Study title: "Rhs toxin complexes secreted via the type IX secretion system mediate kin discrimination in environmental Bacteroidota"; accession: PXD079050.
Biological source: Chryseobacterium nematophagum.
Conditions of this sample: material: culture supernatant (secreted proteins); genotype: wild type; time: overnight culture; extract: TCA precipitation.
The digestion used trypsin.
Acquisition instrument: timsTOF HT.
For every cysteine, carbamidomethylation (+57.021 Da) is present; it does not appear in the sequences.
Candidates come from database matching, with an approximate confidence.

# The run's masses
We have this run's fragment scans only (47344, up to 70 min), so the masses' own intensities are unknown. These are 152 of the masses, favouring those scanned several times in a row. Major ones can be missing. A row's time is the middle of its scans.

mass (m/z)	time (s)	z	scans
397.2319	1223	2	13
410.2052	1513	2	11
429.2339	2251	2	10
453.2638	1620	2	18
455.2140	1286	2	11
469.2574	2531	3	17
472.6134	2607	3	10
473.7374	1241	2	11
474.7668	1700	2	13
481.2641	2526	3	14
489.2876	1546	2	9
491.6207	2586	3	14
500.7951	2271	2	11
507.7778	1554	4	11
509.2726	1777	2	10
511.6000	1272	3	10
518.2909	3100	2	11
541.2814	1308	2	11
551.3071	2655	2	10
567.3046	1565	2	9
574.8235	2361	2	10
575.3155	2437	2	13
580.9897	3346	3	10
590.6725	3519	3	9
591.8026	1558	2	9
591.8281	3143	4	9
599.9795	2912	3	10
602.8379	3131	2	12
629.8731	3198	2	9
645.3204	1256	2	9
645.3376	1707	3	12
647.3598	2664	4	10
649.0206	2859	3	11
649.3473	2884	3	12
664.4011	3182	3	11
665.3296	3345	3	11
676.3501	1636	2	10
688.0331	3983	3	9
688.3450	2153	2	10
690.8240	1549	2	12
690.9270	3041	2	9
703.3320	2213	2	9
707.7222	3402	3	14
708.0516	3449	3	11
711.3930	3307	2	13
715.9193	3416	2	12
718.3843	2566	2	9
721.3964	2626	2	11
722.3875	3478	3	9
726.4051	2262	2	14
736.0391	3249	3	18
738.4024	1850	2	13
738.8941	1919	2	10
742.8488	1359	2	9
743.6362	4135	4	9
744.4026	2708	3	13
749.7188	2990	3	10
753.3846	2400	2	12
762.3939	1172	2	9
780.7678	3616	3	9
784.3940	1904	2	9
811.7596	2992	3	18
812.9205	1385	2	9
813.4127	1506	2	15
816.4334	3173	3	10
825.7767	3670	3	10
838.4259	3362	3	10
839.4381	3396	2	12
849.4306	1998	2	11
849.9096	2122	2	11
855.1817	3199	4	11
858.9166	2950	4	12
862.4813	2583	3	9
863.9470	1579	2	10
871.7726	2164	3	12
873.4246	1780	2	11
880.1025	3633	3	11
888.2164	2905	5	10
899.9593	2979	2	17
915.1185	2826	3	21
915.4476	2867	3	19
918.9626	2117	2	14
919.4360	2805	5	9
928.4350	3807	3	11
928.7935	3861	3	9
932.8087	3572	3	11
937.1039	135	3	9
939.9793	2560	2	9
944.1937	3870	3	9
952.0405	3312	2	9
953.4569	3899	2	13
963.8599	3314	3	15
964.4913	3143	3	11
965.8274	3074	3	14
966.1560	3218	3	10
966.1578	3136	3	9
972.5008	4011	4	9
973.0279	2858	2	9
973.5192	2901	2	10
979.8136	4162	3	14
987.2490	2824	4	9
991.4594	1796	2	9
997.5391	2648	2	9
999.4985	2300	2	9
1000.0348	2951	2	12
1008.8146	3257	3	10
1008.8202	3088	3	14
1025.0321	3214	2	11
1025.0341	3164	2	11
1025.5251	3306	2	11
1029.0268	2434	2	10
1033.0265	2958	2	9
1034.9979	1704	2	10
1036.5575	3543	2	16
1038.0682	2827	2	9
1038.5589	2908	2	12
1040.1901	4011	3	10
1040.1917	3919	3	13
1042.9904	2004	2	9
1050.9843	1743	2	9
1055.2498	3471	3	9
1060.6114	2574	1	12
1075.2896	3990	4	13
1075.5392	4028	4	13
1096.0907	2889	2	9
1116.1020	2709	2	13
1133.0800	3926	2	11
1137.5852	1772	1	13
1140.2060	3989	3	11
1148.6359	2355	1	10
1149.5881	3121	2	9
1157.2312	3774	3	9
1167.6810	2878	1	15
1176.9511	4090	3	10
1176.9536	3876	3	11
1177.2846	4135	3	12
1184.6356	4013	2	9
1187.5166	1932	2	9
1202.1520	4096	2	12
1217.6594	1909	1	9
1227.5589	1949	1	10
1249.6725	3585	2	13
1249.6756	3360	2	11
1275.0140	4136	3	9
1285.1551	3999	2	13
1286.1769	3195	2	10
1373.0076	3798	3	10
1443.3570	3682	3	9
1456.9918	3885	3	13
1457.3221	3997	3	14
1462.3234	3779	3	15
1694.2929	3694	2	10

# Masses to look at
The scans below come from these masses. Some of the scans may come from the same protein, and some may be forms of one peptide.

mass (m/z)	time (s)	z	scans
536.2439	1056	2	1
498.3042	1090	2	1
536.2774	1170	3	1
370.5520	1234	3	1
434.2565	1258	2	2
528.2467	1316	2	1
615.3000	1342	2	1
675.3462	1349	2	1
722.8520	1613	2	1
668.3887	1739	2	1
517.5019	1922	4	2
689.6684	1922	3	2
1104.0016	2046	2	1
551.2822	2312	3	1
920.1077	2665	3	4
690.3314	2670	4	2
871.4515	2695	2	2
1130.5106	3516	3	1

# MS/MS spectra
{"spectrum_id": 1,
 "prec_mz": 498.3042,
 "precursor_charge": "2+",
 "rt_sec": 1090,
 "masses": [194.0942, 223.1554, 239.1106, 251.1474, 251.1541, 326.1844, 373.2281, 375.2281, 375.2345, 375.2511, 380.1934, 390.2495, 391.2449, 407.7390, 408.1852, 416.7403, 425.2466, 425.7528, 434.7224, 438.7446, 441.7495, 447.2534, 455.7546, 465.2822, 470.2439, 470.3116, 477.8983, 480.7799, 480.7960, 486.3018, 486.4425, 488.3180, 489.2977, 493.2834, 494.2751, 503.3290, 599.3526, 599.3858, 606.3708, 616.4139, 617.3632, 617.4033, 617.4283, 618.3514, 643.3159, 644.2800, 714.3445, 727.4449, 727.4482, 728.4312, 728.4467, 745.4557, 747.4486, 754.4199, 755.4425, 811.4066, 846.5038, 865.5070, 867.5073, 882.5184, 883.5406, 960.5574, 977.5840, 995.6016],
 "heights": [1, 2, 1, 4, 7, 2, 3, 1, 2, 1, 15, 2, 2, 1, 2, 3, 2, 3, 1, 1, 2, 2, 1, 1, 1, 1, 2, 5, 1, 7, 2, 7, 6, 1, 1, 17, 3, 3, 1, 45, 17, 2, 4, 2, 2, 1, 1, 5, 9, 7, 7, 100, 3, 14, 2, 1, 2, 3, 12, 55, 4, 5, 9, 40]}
Best hit: LHEIISRK
Confidence: 99%
Protein: T9SS C-terminal target domain-containing protein (D1632_11065, A0A3M7LF51)
Annotated peaks: {"y3": 390.2495, "y4": 503.3290, "y5": 616.4139, "y6": 745.4557, "y6(2+)": 373.2281, "y7": 882.5184, "b2": 251.1474, "b3": 380.1934, "b4": 493.2834, "b5": 606.3708, "b7(2+)": 425.2466, "y4-NH3": 486.3018, "y5-NH3": 599.3858, "y6-H2O": 727.4449, "y6-NH3": 728.4312, "b7-NH3(2+)": 416.7403, "a2": 223.1554, "a4": 465.2822, "p-H2O(2+)": 489.2977, "p": 995.6016, "internal IISR": 470.3116}

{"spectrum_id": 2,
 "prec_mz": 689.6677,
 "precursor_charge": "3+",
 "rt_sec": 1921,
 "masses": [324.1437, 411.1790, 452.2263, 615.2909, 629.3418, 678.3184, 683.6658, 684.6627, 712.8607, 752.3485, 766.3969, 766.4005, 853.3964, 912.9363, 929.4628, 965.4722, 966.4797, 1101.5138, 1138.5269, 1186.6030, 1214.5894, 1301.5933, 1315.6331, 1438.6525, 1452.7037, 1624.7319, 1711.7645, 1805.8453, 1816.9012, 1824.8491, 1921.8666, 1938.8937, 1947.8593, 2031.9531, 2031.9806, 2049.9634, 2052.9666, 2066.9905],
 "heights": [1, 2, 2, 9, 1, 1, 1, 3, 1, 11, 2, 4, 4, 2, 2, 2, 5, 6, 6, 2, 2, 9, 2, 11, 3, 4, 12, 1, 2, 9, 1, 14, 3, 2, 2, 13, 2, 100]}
Best hit: KNISWHYGDLTHYYNR
Confidence: 99%
Protein: T9SS C-terminal target domain-containing protein (D1632_11065, A0A3M7LF51)
Annotated peaks: {"y3": 452.2263, "y4": 615.2909, "y5": 752.3485, "y6": 853.3964, "y7": 966.4797, "y9": 1138.5269, "y10": 1301.5933, "y11": 1438.6525, "y12": 1624.7319, "y13": 1711.7645, "y14": 1824.8491, "y14(2+)": 912.9363, "y15": 1938.8937, "b5": 629.3418, "b6": 766.4005, "b7": 929.4628, "b9": 1101.5138, "b10": 1214.5894, "b12": 1452.7037, "y15-NH3": 1921.8666, "a10": 1186.6030, "p-H2O(3+)": 683.6658, "p": 2066.9905, "internal WH": 324.1437, "internal SWH": 411.1790}

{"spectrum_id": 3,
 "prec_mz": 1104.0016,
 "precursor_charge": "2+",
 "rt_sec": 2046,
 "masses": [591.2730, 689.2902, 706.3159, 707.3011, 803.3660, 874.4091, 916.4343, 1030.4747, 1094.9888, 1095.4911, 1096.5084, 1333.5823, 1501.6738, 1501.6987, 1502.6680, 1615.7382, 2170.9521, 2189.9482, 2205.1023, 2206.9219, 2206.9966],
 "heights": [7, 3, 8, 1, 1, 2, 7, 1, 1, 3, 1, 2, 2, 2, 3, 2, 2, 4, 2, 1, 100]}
Best hit: YNNSLNPASDTNPLDGTEER
Confidence: 90%
Protein: T9SS C-terminal target domain-containing protein (D1632_11065, A0A3M7LF51)
Annotated peaks: {"y5": 591.2730, "y8": 916.4343, "y9": 1030.4747, "y12": 1333.5823, "y14": 1501.6738, "y15": 1615.7382, "b6": 706.3159, "b7": 803.3660, "b8": 874.4091, "b14": 1501.6987, "b6-NH3": 689.2902, "p-H2O(2+)": 1094.9888, "p-NH3(2+)": 1095.4911, "y14 13C": 1502.6680}

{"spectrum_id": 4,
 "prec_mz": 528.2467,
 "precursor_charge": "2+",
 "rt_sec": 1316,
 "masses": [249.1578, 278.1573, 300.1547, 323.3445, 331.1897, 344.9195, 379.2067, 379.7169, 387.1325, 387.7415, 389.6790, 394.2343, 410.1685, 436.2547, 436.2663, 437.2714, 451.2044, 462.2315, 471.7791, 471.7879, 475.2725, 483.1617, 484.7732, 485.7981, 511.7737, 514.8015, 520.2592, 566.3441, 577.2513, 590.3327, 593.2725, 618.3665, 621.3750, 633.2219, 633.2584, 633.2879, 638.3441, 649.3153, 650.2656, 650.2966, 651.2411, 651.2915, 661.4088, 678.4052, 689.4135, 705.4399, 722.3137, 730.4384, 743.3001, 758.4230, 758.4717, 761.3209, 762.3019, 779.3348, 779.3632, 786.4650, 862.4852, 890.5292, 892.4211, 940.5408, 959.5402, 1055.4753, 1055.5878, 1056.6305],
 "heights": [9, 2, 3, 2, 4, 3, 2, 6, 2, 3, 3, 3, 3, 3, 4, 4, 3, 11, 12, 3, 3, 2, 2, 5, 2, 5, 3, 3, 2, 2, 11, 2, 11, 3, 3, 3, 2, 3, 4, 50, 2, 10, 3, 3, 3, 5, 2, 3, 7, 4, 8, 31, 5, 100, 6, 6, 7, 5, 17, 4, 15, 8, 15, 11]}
Best hit: YLEGMSNNK
Confidence: 99%
Protein: T9SS C-terminal target domain-containing protein (D1632_11065, A0A3M7LF51)
Annotated peaks: {"y4": 462.2315, "y5": 593.2725, "y6": 650.2966, "y7": 779.3348, "y8": 892.4211, "y7-H2O": 761.3209, "a2": 249.1578, "internal LEG": 300.1547}

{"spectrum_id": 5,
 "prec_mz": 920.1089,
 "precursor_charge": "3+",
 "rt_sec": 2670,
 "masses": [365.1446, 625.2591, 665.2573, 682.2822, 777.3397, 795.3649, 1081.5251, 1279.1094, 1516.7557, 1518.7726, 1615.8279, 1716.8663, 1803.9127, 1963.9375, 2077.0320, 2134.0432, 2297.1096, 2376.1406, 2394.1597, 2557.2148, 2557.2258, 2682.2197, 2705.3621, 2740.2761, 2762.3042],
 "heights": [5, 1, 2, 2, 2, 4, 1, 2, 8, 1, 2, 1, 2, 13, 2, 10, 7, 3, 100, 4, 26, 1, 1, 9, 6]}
Best hit: SNYPYGICSTVPSHIFHTFTNTSK
Confidence: 90%
Protein: T9SS C-terminal target domain-containing protein (D1632_11065, A0A3M7LF51)
Annotated peaks: {"y13": 1516.7557, "y14": 1615.8279, "y15": 1716.8663, "y16": 1803.9127, "y17": 1963.9375, "y18": 2077.0320, "y19": 2134.0432, "y20": 2297.1096, "y21": 2394.1597, "y22": 2557.2148, "y22(2+)": 1279.1094, "b3": 365.1446, "b5": 625.2591, "b6": 682.2822, "b7": 795.3649, "y21-H2O": 2376.1406, "b6-NH3": 665.2573}

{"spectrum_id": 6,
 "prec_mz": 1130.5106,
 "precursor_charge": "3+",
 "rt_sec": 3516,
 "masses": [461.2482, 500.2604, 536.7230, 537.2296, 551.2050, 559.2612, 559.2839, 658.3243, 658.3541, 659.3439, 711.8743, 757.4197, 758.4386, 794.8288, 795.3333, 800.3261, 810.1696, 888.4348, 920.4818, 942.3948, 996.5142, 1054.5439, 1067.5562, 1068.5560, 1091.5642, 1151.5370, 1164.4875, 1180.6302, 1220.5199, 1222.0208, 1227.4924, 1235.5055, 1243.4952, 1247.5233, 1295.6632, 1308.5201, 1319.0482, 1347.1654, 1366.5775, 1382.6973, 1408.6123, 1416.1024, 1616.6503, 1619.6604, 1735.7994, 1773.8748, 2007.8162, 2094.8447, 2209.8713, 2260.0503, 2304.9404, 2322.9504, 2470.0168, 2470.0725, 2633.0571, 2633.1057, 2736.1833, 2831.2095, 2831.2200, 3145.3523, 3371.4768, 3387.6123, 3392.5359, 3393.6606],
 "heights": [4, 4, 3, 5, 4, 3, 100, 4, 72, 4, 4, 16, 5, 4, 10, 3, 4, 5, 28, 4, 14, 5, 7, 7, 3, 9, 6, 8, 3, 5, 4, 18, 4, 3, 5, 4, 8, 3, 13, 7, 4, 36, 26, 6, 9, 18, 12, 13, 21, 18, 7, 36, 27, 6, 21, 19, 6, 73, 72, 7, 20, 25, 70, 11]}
Best hit: EHMMPQSTFYSNYPMYSDLFYVVPTDAR
Confidence: 90%
Protein: T9SS C-terminal target domain-containing protein (D1632_11065, A0A3M7LF51)
Annotated peaks: {"y5": 559.2839, "y6": 658.3541, "y7": 757.4197, "y8": 920.4818, "y9": 1067.5562, "y10": 1180.6302, "y11": 1295.6632, "y12": 1382.6973, "y15": 1773.8748, "b8": 942.3948, "b13": 1616.6503, "b16": 2007.8162, "b17": 2094.8447, "b18": 2209.8713, "b19": 2322.9504, "b20": 2470.0168, "b20(2+)": 1235.5055, "b21": 2633.1057, "b22(2+)": 1366.5775, "b23": 2831.2200, "b23(2+)": 1416.1024, "b9-NH3(2+)": 536.7230, "b13-NH3(2+)": 800.3261, "b19-H2O": 2304.9404, "b21-NH3(2+)": 1308.5201, "y9 13C": 1068.5560}

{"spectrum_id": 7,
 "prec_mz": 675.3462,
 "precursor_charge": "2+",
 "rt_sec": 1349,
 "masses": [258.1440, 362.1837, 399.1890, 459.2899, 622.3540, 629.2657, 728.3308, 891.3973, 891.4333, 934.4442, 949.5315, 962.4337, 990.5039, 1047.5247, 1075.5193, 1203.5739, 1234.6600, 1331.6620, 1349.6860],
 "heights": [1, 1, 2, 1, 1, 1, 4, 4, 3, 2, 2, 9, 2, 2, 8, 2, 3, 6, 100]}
Best hit: DRNNEVYAIQK
Confidence: 99%
Protein: T9SS C-terminal target domain-containing protein (D1632_11065, A0A3M7LF51)
Annotated peaks: {"y4": 459.2899, "y5": 622.3540, "y10": 1234.6600, "b5": 629.2657, "b6": 728.3308, "b7": 891.3973, "b8": 962.4337, "b9": 1075.5193, "b10": 1203.5739, "y2-NH3": 258.1440, "a8": 934.4442, "a9": 1047.5247, "p": 1349.6860}

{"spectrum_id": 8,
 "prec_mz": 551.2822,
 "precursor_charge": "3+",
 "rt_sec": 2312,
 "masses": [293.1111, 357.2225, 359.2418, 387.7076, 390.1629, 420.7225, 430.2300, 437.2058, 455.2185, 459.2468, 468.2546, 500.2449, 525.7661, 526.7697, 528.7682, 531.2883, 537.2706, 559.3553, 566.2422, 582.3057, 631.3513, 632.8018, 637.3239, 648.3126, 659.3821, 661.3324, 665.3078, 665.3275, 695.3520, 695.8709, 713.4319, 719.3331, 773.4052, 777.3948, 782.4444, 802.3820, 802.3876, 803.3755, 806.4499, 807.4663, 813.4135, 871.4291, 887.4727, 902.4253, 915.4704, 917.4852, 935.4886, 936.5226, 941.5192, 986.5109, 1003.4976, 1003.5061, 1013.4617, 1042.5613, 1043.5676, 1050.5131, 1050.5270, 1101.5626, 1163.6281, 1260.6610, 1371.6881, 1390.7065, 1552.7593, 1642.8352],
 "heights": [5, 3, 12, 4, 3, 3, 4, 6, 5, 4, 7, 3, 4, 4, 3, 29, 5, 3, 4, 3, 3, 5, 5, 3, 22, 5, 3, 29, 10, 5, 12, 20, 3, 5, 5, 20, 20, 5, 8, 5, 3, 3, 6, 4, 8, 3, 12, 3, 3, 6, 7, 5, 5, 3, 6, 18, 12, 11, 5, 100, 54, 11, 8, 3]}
Best hit: VYEPIDEFKGDIAR
Confidence: 99%
Protein: T9SS C-terminal target domain-containing protein (D1632_11065, A0A3M7LF51)
Annotated peaks: {"y3": 359.2418, "y5": 531.2883, "y6": 659.3821, "y7": 806.4499, "y8": 935.4886, "y8(2+)": 468.2546, "y9": 1050.5270, "y9(2+)": 525.7661, "y10(2+)": 582.3057, "y11": 1260.6610, "y12(2+)": 695.3520, "y13": 1552.7593, "y8-H2O": 917.4852, "y8-H2O(2+)": 459.2468, "y12-H2O": 1371.6881, "internal YE": 293.1111, "internal YEP": 390.1629}

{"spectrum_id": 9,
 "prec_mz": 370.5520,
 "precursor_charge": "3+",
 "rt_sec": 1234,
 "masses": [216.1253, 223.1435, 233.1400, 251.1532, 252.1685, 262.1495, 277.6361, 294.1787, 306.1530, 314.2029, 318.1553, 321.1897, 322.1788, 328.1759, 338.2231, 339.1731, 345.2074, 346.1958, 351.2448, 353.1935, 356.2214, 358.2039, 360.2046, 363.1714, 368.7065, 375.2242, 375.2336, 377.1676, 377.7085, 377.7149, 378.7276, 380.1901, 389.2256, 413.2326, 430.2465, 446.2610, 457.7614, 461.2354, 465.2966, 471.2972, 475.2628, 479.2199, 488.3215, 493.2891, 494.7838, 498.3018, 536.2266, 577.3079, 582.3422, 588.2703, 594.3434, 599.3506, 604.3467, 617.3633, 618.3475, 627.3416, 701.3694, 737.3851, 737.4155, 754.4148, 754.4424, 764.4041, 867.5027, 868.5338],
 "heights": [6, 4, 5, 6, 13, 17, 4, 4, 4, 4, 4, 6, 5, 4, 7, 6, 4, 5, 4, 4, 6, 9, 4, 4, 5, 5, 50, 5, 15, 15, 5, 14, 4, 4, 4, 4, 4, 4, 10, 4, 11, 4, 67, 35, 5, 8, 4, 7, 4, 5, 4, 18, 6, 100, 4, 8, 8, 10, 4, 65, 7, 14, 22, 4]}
Best hit: NKLHEIISR
Confidence: 99%
Protein: T9SS C-terminal target domain-containing protein (D1632_11065, A0A3M7LF51)
Annotated peaks: {"y2": 262.1495, "y3": 375.2336, "y4": 488.3215, "y5": 617.3633, "y6": 754.4148, "y6(2+)": 377.7149, "y7": 867.5027, "y8(2+)": 498.3018, "b4": 493.2891, "y3-NH3": 358.2039, "y4-NH3": 471.2972, "y5-H2O": 599.3506, "y6-NH3": 737.3851, "y6-H2O(2+)": 368.7065, "b3-H2O": 338.2231, "internal LHE": 380.1901}

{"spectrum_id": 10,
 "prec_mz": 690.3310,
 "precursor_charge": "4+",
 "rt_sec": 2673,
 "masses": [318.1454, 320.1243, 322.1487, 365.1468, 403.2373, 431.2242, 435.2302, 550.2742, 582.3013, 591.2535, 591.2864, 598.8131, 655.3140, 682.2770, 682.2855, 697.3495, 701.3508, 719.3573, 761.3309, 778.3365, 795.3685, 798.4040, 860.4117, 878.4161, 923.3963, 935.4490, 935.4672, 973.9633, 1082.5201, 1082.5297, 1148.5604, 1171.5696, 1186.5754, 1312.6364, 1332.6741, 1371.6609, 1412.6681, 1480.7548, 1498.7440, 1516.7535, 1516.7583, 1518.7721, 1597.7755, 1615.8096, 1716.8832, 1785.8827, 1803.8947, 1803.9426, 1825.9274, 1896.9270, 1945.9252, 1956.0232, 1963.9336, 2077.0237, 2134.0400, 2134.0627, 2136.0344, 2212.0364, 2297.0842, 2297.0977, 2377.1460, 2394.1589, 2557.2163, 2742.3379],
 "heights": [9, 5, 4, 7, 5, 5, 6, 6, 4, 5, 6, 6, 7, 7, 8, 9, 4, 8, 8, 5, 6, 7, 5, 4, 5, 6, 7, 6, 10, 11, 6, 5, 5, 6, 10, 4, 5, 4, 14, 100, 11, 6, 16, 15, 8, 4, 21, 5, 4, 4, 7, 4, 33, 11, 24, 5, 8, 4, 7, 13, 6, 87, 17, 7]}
Same neutral mass as scan 5, in a different charge state and at about the same time. Shared peaks include that scan's y15, y16, y17, y18, y19, y20, y21 and y22.
Best hit: SNYPYGICSTVPSHIFHTFTNTSK
Confidence: 99%
Protein: T9SS C-terminal target domain-containing protein (D1632_11065, A0A3M7LF51)
Annotated peaks: {"y6": 697.3495, "y7": 798.4040, "y8": 935.4672, "y9": 1082.5297, "y11": 1332.6741, "y13": 1516.7535, "y14": 1615.8096, "y15": 1716.8832, "y16": 1803.8947, "y17": 1963.9336, "y17(3+)": 655.3140, "y18": 2077.0237, "y19": 2134.0400, "y20": 2297.0977, "y21": 2394.1589, "y22": 2557.2163, "b3": 365.1468, "b6": 682.2855, "b7": 795.3685, "y4-H2O": 431.2242, "y12-H2O(2+)": 701.3508, "y13-H2O": 1498.7440, "y16-H2O": 1785.8827, "y17-H2O": 1945.9252, "y17-NH3(2+)": 973.9633, "y21-NH3": 2377.1460, "b7-NH3": 778.3365, "internal PYG": 318.1454, "internal PSH": 322.1487, "internal PSHIF": 582.3013}

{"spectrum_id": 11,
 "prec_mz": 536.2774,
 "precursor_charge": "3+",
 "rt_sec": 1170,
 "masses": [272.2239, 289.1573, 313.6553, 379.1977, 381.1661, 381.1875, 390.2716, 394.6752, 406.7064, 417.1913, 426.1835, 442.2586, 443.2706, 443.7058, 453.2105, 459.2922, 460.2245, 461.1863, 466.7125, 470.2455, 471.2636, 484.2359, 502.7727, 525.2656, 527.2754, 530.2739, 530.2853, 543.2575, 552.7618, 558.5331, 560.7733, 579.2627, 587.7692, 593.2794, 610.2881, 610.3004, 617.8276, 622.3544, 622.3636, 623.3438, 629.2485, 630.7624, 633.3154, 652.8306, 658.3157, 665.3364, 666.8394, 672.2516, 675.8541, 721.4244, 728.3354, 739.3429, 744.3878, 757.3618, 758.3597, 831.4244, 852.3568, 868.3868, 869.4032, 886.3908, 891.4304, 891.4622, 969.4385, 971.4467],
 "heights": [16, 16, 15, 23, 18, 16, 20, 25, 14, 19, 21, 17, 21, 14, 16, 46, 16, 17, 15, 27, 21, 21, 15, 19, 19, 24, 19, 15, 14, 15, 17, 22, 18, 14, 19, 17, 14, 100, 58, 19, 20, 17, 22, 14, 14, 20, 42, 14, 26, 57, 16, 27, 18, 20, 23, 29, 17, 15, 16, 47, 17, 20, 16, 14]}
Compared with scan 7, this peptide measures about 257.13 Da heavier. Recurring here: scan 7's y4 and y5. Shifted by that mass: scan 7's b5 to 886.3908 (b7 here).
Best hit: EKDRNNEVYAIQK
Confidence: 99%
Protein: T9SS C-terminal target domain-containing protein (D1632_11065, A0A3M7LF51)
Annotated peaks: {"y4": 459.2922, "y5": 622.3544, "y6": 721.4244, "y10(2+)": 617.8276, "b6": 757.3618, "b7": 886.3908, "b7(2+)": 443.7058, "b10(2+)": 610.2881, "b11(2+)": 666.8394, "y4-NH3": 442.2586, "b6-H2O": 739.3429, "b7-H2O": 868.3868, "b8-H2O(2+)": 484.2359, "b11-NH3(2+)": 658.3157, "p-H2O(3+)": 530.2739}

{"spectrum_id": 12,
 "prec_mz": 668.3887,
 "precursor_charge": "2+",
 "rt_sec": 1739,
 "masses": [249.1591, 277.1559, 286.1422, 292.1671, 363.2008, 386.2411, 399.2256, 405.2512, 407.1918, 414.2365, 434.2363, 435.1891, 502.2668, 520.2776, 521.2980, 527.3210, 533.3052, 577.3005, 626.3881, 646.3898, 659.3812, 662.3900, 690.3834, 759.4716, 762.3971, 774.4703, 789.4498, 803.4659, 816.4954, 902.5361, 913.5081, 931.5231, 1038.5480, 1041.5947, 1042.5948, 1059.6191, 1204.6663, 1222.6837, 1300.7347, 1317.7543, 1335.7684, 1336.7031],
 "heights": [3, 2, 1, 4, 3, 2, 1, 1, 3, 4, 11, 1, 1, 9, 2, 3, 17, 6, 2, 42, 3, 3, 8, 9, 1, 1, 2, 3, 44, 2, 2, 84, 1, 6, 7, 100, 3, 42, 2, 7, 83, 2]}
Best hit: IYKDGILVASTR
Confidence: 99%
Protein: T9SS C-terminal target domain-containing protein (D1632_11065, A0A3M7LF51)
Annotated peaks: {"y3": 363.2008, "y4": 434.2363, "y5": 533.3052, "y6": 646.3898, "y7": 759.4716, "y8": 816.4954, "y9": 931.5231, "y10": 1059.6191, "y11": 1222.6837, "b2": 277.1559, "b3": 405.2512, "b4": 520.2776, "b5": 577.3005, "b6": 690.3834, "b7": 803.4659, "b8": 902.5361, "y9-H2O": 913.5081, "y11-H2O": 1204.6663, "b4-H2O": 502.2668, "b10-H2O": 1042.5948, "a2": 249.1591, "a6": 662.3900, "p-H2O(2+)": 659.3812, "p": 1335.7684, "internal DGI": 286.1422, "internal YK": 292.1671, "internal DGIL": 399.2256, "internal YKD": 407.1918, "internal KDGI": 414.2365}

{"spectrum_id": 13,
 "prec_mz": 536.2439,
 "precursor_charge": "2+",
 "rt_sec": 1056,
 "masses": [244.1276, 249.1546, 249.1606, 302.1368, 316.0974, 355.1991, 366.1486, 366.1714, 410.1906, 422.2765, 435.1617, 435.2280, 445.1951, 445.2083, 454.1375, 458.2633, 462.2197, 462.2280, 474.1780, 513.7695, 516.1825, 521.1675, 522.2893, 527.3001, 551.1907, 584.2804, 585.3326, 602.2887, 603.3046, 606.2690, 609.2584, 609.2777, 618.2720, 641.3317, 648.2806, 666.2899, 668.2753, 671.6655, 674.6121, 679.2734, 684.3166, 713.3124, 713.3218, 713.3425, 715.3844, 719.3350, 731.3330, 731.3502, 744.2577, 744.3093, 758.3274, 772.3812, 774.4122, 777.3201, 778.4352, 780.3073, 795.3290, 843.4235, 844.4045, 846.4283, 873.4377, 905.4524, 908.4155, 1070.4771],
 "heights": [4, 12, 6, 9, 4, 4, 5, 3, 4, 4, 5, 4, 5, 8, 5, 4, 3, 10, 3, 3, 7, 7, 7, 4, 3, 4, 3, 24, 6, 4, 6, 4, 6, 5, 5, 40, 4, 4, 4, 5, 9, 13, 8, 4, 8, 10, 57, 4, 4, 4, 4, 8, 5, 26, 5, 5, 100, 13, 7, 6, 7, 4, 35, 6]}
Relative to scan 4, the neutral mass is about 15.99 Da heavier. The peaks in common include scan 4's y4. Moved by the same mass: that scan's y5 to 609.2584, y6 to 666.2899, y7 to 795.3290, y8 to 908.4155.
Best hit: YLEGM[Oxidation]SNNK
Confidence: 99%
Protein: T9SS C-terminal target domain-containing protein (D1632_11065, A0A3M7LF51)
Annotated peaks: {"y4": 462.2280, "y5": 609.2584, "y6": 666.2899, "y7": 795.3290, "y8": 908.4155, "y2-NH3": 244.1276, "y6-CH4SO": 602.2887, "y6-H2O": 648.2806, "y7-CH4SO": 731.3330, "y7-H2O": 777.3201, "b4-H2O": 445.2083, "b6-H2O": 679.2734, "a2": 249.1606}

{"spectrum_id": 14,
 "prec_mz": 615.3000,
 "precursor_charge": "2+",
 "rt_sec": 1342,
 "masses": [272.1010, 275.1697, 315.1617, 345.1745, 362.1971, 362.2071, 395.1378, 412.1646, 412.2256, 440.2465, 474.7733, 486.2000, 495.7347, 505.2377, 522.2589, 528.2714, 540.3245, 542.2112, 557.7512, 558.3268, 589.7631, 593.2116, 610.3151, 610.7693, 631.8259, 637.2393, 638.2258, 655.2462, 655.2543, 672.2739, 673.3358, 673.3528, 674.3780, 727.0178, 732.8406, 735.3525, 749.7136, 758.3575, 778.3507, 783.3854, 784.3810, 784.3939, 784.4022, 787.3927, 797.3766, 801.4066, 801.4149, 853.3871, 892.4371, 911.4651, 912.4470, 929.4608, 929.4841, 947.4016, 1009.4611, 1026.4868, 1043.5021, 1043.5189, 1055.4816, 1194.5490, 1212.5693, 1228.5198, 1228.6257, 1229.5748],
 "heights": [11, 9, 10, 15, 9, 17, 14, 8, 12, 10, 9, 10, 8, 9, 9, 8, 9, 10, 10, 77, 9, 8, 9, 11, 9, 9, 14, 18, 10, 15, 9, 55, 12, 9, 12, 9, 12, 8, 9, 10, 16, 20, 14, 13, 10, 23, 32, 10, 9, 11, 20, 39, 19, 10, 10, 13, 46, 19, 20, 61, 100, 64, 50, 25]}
Best hit: WNQQDPVSQK
Confidence: 99%
Protein: T9SS C-terminal target domain-containing protein (D1632_11065, A0A3M7LF51)
Annotated peaks: {"y2": 275.1697, "y3": 362.2071, "y5": 558.3268, "y6": 673.3528, "y7": 801.4066, "y8": 929.4608, "y9": 1043.5189, "y9(2+)": 522.2589, "b5": 672.2739, "y3-NH3": 345.1745, "y5-H2O": 540.3245, "y7-H2O": 783.3854, "y7-NH3": 784.3810, "y8-H2O": 911.4651, "y8-NH3": 912.4470, "y9-NH3": 1026.4868, "b3-NH3": 412.1646, "b5-NH3": 655.2462}

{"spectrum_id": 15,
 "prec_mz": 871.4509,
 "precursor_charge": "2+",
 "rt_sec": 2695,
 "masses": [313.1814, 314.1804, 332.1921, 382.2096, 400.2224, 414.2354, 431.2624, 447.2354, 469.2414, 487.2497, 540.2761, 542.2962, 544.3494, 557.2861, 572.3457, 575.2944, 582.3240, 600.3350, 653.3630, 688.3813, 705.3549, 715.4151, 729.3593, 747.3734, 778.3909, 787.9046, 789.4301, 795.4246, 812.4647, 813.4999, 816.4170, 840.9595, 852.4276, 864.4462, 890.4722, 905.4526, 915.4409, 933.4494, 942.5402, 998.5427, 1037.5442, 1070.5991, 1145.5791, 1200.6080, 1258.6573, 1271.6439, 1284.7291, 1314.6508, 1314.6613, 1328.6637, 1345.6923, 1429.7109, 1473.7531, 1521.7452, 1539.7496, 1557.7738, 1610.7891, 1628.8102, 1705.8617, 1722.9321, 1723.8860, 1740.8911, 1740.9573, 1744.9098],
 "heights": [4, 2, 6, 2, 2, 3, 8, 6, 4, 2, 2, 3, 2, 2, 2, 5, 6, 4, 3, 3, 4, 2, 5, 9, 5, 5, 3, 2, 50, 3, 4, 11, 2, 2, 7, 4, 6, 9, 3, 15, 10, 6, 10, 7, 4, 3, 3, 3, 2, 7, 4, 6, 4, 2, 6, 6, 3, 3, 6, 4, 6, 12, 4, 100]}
Best hit: IAQTGAYFTTLQWNK
Confidence: 99%
Protein: T9SS C-terminal target domain-containing protein (D1632_11065, A0A3M7LF51)
Annotated peaks: {"y3": 447.2354, "y4": 575.2944, "y5": 688.3813, "y6": 789.4301, "y7": 890.4722, "y8": 1037.5442, "y9": 1200.6080, "y10": 1271.6439, "y11": 1328.6637, "y12": 1429.7109, "y13": 1557.7738, "y14": 1628.8102, "b4": 414.2354, "b6": 542.2962, "b7": 705.3549, "b8": 852.4276, "y4-H2O": 557.2861, "y13-H2O": 1539.7496, "y14-H2O": 1610.7891}
Probable second peptide in the scan: TQNLTIQEQLNIGIR/2 at m/z 870.97, with y7 813.4999, y8 942.5402, y9 1070.5991, y11 1284.7291

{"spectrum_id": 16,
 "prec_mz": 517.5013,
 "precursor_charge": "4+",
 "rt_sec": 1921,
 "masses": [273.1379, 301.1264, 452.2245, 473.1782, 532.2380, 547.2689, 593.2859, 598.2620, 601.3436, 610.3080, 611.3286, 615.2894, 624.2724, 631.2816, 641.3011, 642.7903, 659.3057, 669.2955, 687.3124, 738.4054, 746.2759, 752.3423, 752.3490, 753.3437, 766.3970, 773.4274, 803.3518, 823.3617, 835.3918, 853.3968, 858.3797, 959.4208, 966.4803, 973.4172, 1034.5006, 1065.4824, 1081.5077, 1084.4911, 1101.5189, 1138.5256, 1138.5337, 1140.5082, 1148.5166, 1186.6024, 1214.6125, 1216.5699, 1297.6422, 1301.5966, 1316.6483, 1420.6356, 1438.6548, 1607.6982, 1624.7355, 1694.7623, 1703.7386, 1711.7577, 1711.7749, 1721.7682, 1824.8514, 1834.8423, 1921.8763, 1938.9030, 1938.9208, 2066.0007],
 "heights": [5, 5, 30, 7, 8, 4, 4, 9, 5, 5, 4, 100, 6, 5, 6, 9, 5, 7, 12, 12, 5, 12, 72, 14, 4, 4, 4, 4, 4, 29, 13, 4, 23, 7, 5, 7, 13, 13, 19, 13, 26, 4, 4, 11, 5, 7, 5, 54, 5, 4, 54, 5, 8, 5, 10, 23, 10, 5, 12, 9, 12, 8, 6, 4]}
The same neutral mass as scan 2, at another charge and at about the same time. Recurring here: that scan's y7, y9, y10, y11, y12, y13, y14 and y15.
Best hit: KNISWHYGDLTHYYNR
Confidence: 99%
Protein: T9SS C-terminal target domain-containing protein (D1632_11065, A0A3M7LF51)
Annotated peaks: {"y3": 452.2245, "y4": 615.2894, "y5": 752.3490, "y6": 853.3968, "y7": 966.4803, "y8": 1081.5077, "y9": 1138.5256, "y10": 1301.5966, "y11": 1438.6548, "y12": 1624.7355, "y13": 1711.7577, "y14": 1824.8514, "y15": 1938.9030, "b6": 766.3970, "b9": 1101.5189, "b10": 1214.6125, "y4-NH3": 598.2620, "y6-H2O": 835.3918, "y10-NH3(2+)": 642.7903, "y11-H2O": 1420.6356, "y12-NH3": 1607.6982, "y15-NH3": 1921.8763, "b5-H2O": 611.3286, "b9-NH3": 1084.4911, "b11-H2O": 1297.6422, "a6": 738.4054, "a10": 1186.6024, "internal HYGD": 473.1782}

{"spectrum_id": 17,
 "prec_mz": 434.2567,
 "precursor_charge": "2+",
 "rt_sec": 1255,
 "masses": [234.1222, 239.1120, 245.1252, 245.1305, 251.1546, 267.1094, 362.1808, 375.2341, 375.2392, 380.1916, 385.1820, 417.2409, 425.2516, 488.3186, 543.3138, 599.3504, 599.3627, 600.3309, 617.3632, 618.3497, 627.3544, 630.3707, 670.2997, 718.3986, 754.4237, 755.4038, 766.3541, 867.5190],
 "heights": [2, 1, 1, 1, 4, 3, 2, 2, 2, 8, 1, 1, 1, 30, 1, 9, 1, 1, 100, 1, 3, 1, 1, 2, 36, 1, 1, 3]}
Compared with scan 1, this peptide measures about 128.09 Da lighter. The peaks in common include that scan's b2 and b3. Moved by the same mass: scan 1's y4 to 375.2341 (y3 here), y5 to 488.3186 (y4 here), y6 to 617.3632 (y5 here), y7 to 754.4237 (y6 here).
Best hit: LHEIISR
Confidence: 99%
Protein: T9SS C-terminal target domain-containing protein (D1632_11065, A0A3M7LF51)
Annotated peaks: {"y3": 375.2341, "y4": 488.3186, "y5": 617.3632, "y6": 754.4237, "b2": 251.1546, "b3": 380.1916, "y2-NH3": 245.1252, "y5-H2O": 599.3504, "y5-NH3": 600.3309, "b3-H2O": 362.1808, "p-H2O(2+)": 425.2516, "internal HE-CO": 239.1120, "internal HE": 267.1094}

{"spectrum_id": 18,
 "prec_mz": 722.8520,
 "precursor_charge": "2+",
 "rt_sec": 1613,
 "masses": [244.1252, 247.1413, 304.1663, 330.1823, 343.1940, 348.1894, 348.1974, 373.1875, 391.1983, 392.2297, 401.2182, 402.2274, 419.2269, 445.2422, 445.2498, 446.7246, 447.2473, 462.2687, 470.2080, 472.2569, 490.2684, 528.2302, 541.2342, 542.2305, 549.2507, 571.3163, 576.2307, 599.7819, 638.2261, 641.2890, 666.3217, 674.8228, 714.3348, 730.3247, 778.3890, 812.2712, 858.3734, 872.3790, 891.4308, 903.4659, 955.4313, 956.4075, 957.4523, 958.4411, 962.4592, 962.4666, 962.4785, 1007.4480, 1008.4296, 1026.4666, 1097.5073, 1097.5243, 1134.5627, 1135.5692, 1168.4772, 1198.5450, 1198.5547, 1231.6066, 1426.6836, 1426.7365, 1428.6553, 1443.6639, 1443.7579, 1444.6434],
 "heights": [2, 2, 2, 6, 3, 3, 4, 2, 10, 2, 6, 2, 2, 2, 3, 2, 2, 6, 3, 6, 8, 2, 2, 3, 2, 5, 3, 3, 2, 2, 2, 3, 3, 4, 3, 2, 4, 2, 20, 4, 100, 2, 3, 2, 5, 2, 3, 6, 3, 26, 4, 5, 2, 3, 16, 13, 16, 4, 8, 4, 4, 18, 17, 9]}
Best hit: FVTAAPQM[Oxidation]TYSGR
Confidence: 99%
Protein: T9SS C-terminal target domain-containing protein (D1632_11065, A0A3M7LF51)
Annotated peaks: {"y6": 730.3247, "y7": 858.3734, "y8": 955.4313, "y9": 1026.4666, "y10": 1097.5073, "y10(2+)": 549.2507, "y11": 1198.5547, "y11(2+)": 599.7819, "b2": 247.1413, "b3": 348.1894, "b4": 419.2269, "b5": 490.2684, "y6-CH4SO": 666.3217, "y8-CH4SO": 891.4308, "y9-CH4SO": 962.4666, "b3-H2O": 330.1823, "b4-H2O": 401.2182, "b5-H2O": 472.2569, "a5": 462.2687, "p-NH3(2+)": 714.3348}

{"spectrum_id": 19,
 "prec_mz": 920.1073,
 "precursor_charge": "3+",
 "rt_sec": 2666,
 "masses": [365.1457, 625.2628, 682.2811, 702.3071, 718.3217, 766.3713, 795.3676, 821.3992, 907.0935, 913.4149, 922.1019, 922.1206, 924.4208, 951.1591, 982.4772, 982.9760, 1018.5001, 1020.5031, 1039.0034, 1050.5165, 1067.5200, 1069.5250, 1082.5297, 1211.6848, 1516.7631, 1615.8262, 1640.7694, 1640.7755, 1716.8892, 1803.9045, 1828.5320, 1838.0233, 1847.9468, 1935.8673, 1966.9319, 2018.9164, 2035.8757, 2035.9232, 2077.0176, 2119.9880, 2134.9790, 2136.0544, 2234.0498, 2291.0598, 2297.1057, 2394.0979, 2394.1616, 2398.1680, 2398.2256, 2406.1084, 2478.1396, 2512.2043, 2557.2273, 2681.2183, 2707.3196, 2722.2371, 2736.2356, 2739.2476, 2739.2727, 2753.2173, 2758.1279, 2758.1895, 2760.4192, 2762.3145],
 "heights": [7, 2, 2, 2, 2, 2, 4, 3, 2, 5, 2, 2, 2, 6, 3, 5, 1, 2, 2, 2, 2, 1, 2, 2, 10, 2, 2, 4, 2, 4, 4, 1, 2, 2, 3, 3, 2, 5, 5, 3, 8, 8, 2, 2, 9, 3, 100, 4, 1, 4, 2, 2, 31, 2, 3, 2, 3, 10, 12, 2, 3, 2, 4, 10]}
The same precursor as scan 5 and at about the same time. Recurring here: that scan's y13, y14, y15, y16, y18, y20, y21 and y22.
Best hit: SNYPYGICSTVPSHIFHTFTNTSK
Confidence: 90%
Protein: T9SS C-terminal target domain-containing protein (D1632_11065, A0A3M7LF51)
Annotated peaks: {"y9": 1082.5297, "y13": 1516.7631, "y14": 1615.8262, "y15": 1716.8892, "y16": 1803.9045, "y17(2+)": 982.4772, "y18": 2077.0176, "y18(2+)": 1039.0034, "y19(2+)": 1067.5200, "y20": 2297.1057, "y21": 2394.1616, "y22": 2557.2273, "b3": 365.1457, "b5": 625.2628, "b6": 682.2811, "b7": 795.3676, "b21-H2O": 2406.1084, "y17(2+) 13C": 982.9760}
Probable second peptide in the scan: YDANGVVTFDTQDTGFVHSSYGM[Oxidation]VK/3 at m/z 918.75, with y8 924.4208, y18 2035.9232, y19 2134.9790, y20 2234.0498, y21 2291.0598

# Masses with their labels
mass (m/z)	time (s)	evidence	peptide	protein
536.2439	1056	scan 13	YLEGM[Oxidation]SNNK	T9SS C-terminal target domain-containing protein (A0A3M7LF51)
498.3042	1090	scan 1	LHEIISRK	T9SS C-terminal target domain-containing protein (A0A3M7LF51)
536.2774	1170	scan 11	EKDRNNEVYAIQK	T9SS C-terminal target domain-containing protein (A0A3M7LF51)
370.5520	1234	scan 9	NKLHEIISR	T9SS C-terminal target domain-containing protein (A0A3M7LF51)
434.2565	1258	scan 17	LHEIISR	T9SS C-terminal target domain-containing protein (A0A3M7LF51)
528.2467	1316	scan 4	YLEGMSNNK	T9SS C-terminal target domain-containing protein (A0A3M7LF51)
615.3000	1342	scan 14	WNQQDPVSQK	T9SS C-terminal target domain-containing protein (A0A3M7LF51)
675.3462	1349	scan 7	DRNNEVYAIQK	T9SS C-terminal target domain-containing protein (A0A3M7LF51)
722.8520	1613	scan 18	FVTAAPQM[Oxidation]TYSGR	T9SS C-terminal target domain-containing protein (A0A3M7LF51)
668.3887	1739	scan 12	IYKDGILVASTR	T9SS C-terminal target domain-containing protein (A0A3M7LF51)
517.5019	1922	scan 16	KNISWHYGDLTHYYNR	T9SS C-terminal target domain-containing protein (A0A3M7LF51)
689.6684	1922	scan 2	KNISWHYGDLTHYYNR	T9SS C-terminal target domain-containing protein (A0A3M7LF51)
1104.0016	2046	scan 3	YNNSLNPASDTNPLDGTEER	T9SS C-terminal target domain-containing protein (A0A3M7LF51)
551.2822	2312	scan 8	VYEPIDEFKGDIAR	T9SS C-terminal target domain-containing protein (A0A3M7LF51)
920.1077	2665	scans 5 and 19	SNYPYGICSTVPSHIFHTFTNTSK	T9SS C-terminal target domain-containing protein (A0A3M7LF51)
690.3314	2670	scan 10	SNYPYGICSTVPSHIFHTFTNTSK	T9SS C-terminal target domain-containing protein (A0A3M7LF51)
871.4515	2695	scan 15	IAQTGAYFTTLQWNK	T9SS C-terminal target domain-containing protein (A0A3M7LF51)
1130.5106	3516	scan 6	EHMMPQSTFYSNYPMYSDLFYVVPTDAR	T9SS C-terminal target domain-containing protein (A0A3M7LF51)

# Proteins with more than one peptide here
- Scans 1, 2, 3, 4, 5, 6, 7, 8, 9, 10, 11, 12, 13, 14, 15, 16, 17, 18 and 19: 15 peptides of T9SS C-terminal target domain-containing protein (D1632_11065, A0A3M7LF51). These scans cover residues 37-61, 113-140, 146-169, 184-197, 215-234, 247-269, 302-316, 327-338, 392-400 and 466-478 of its 623 residues.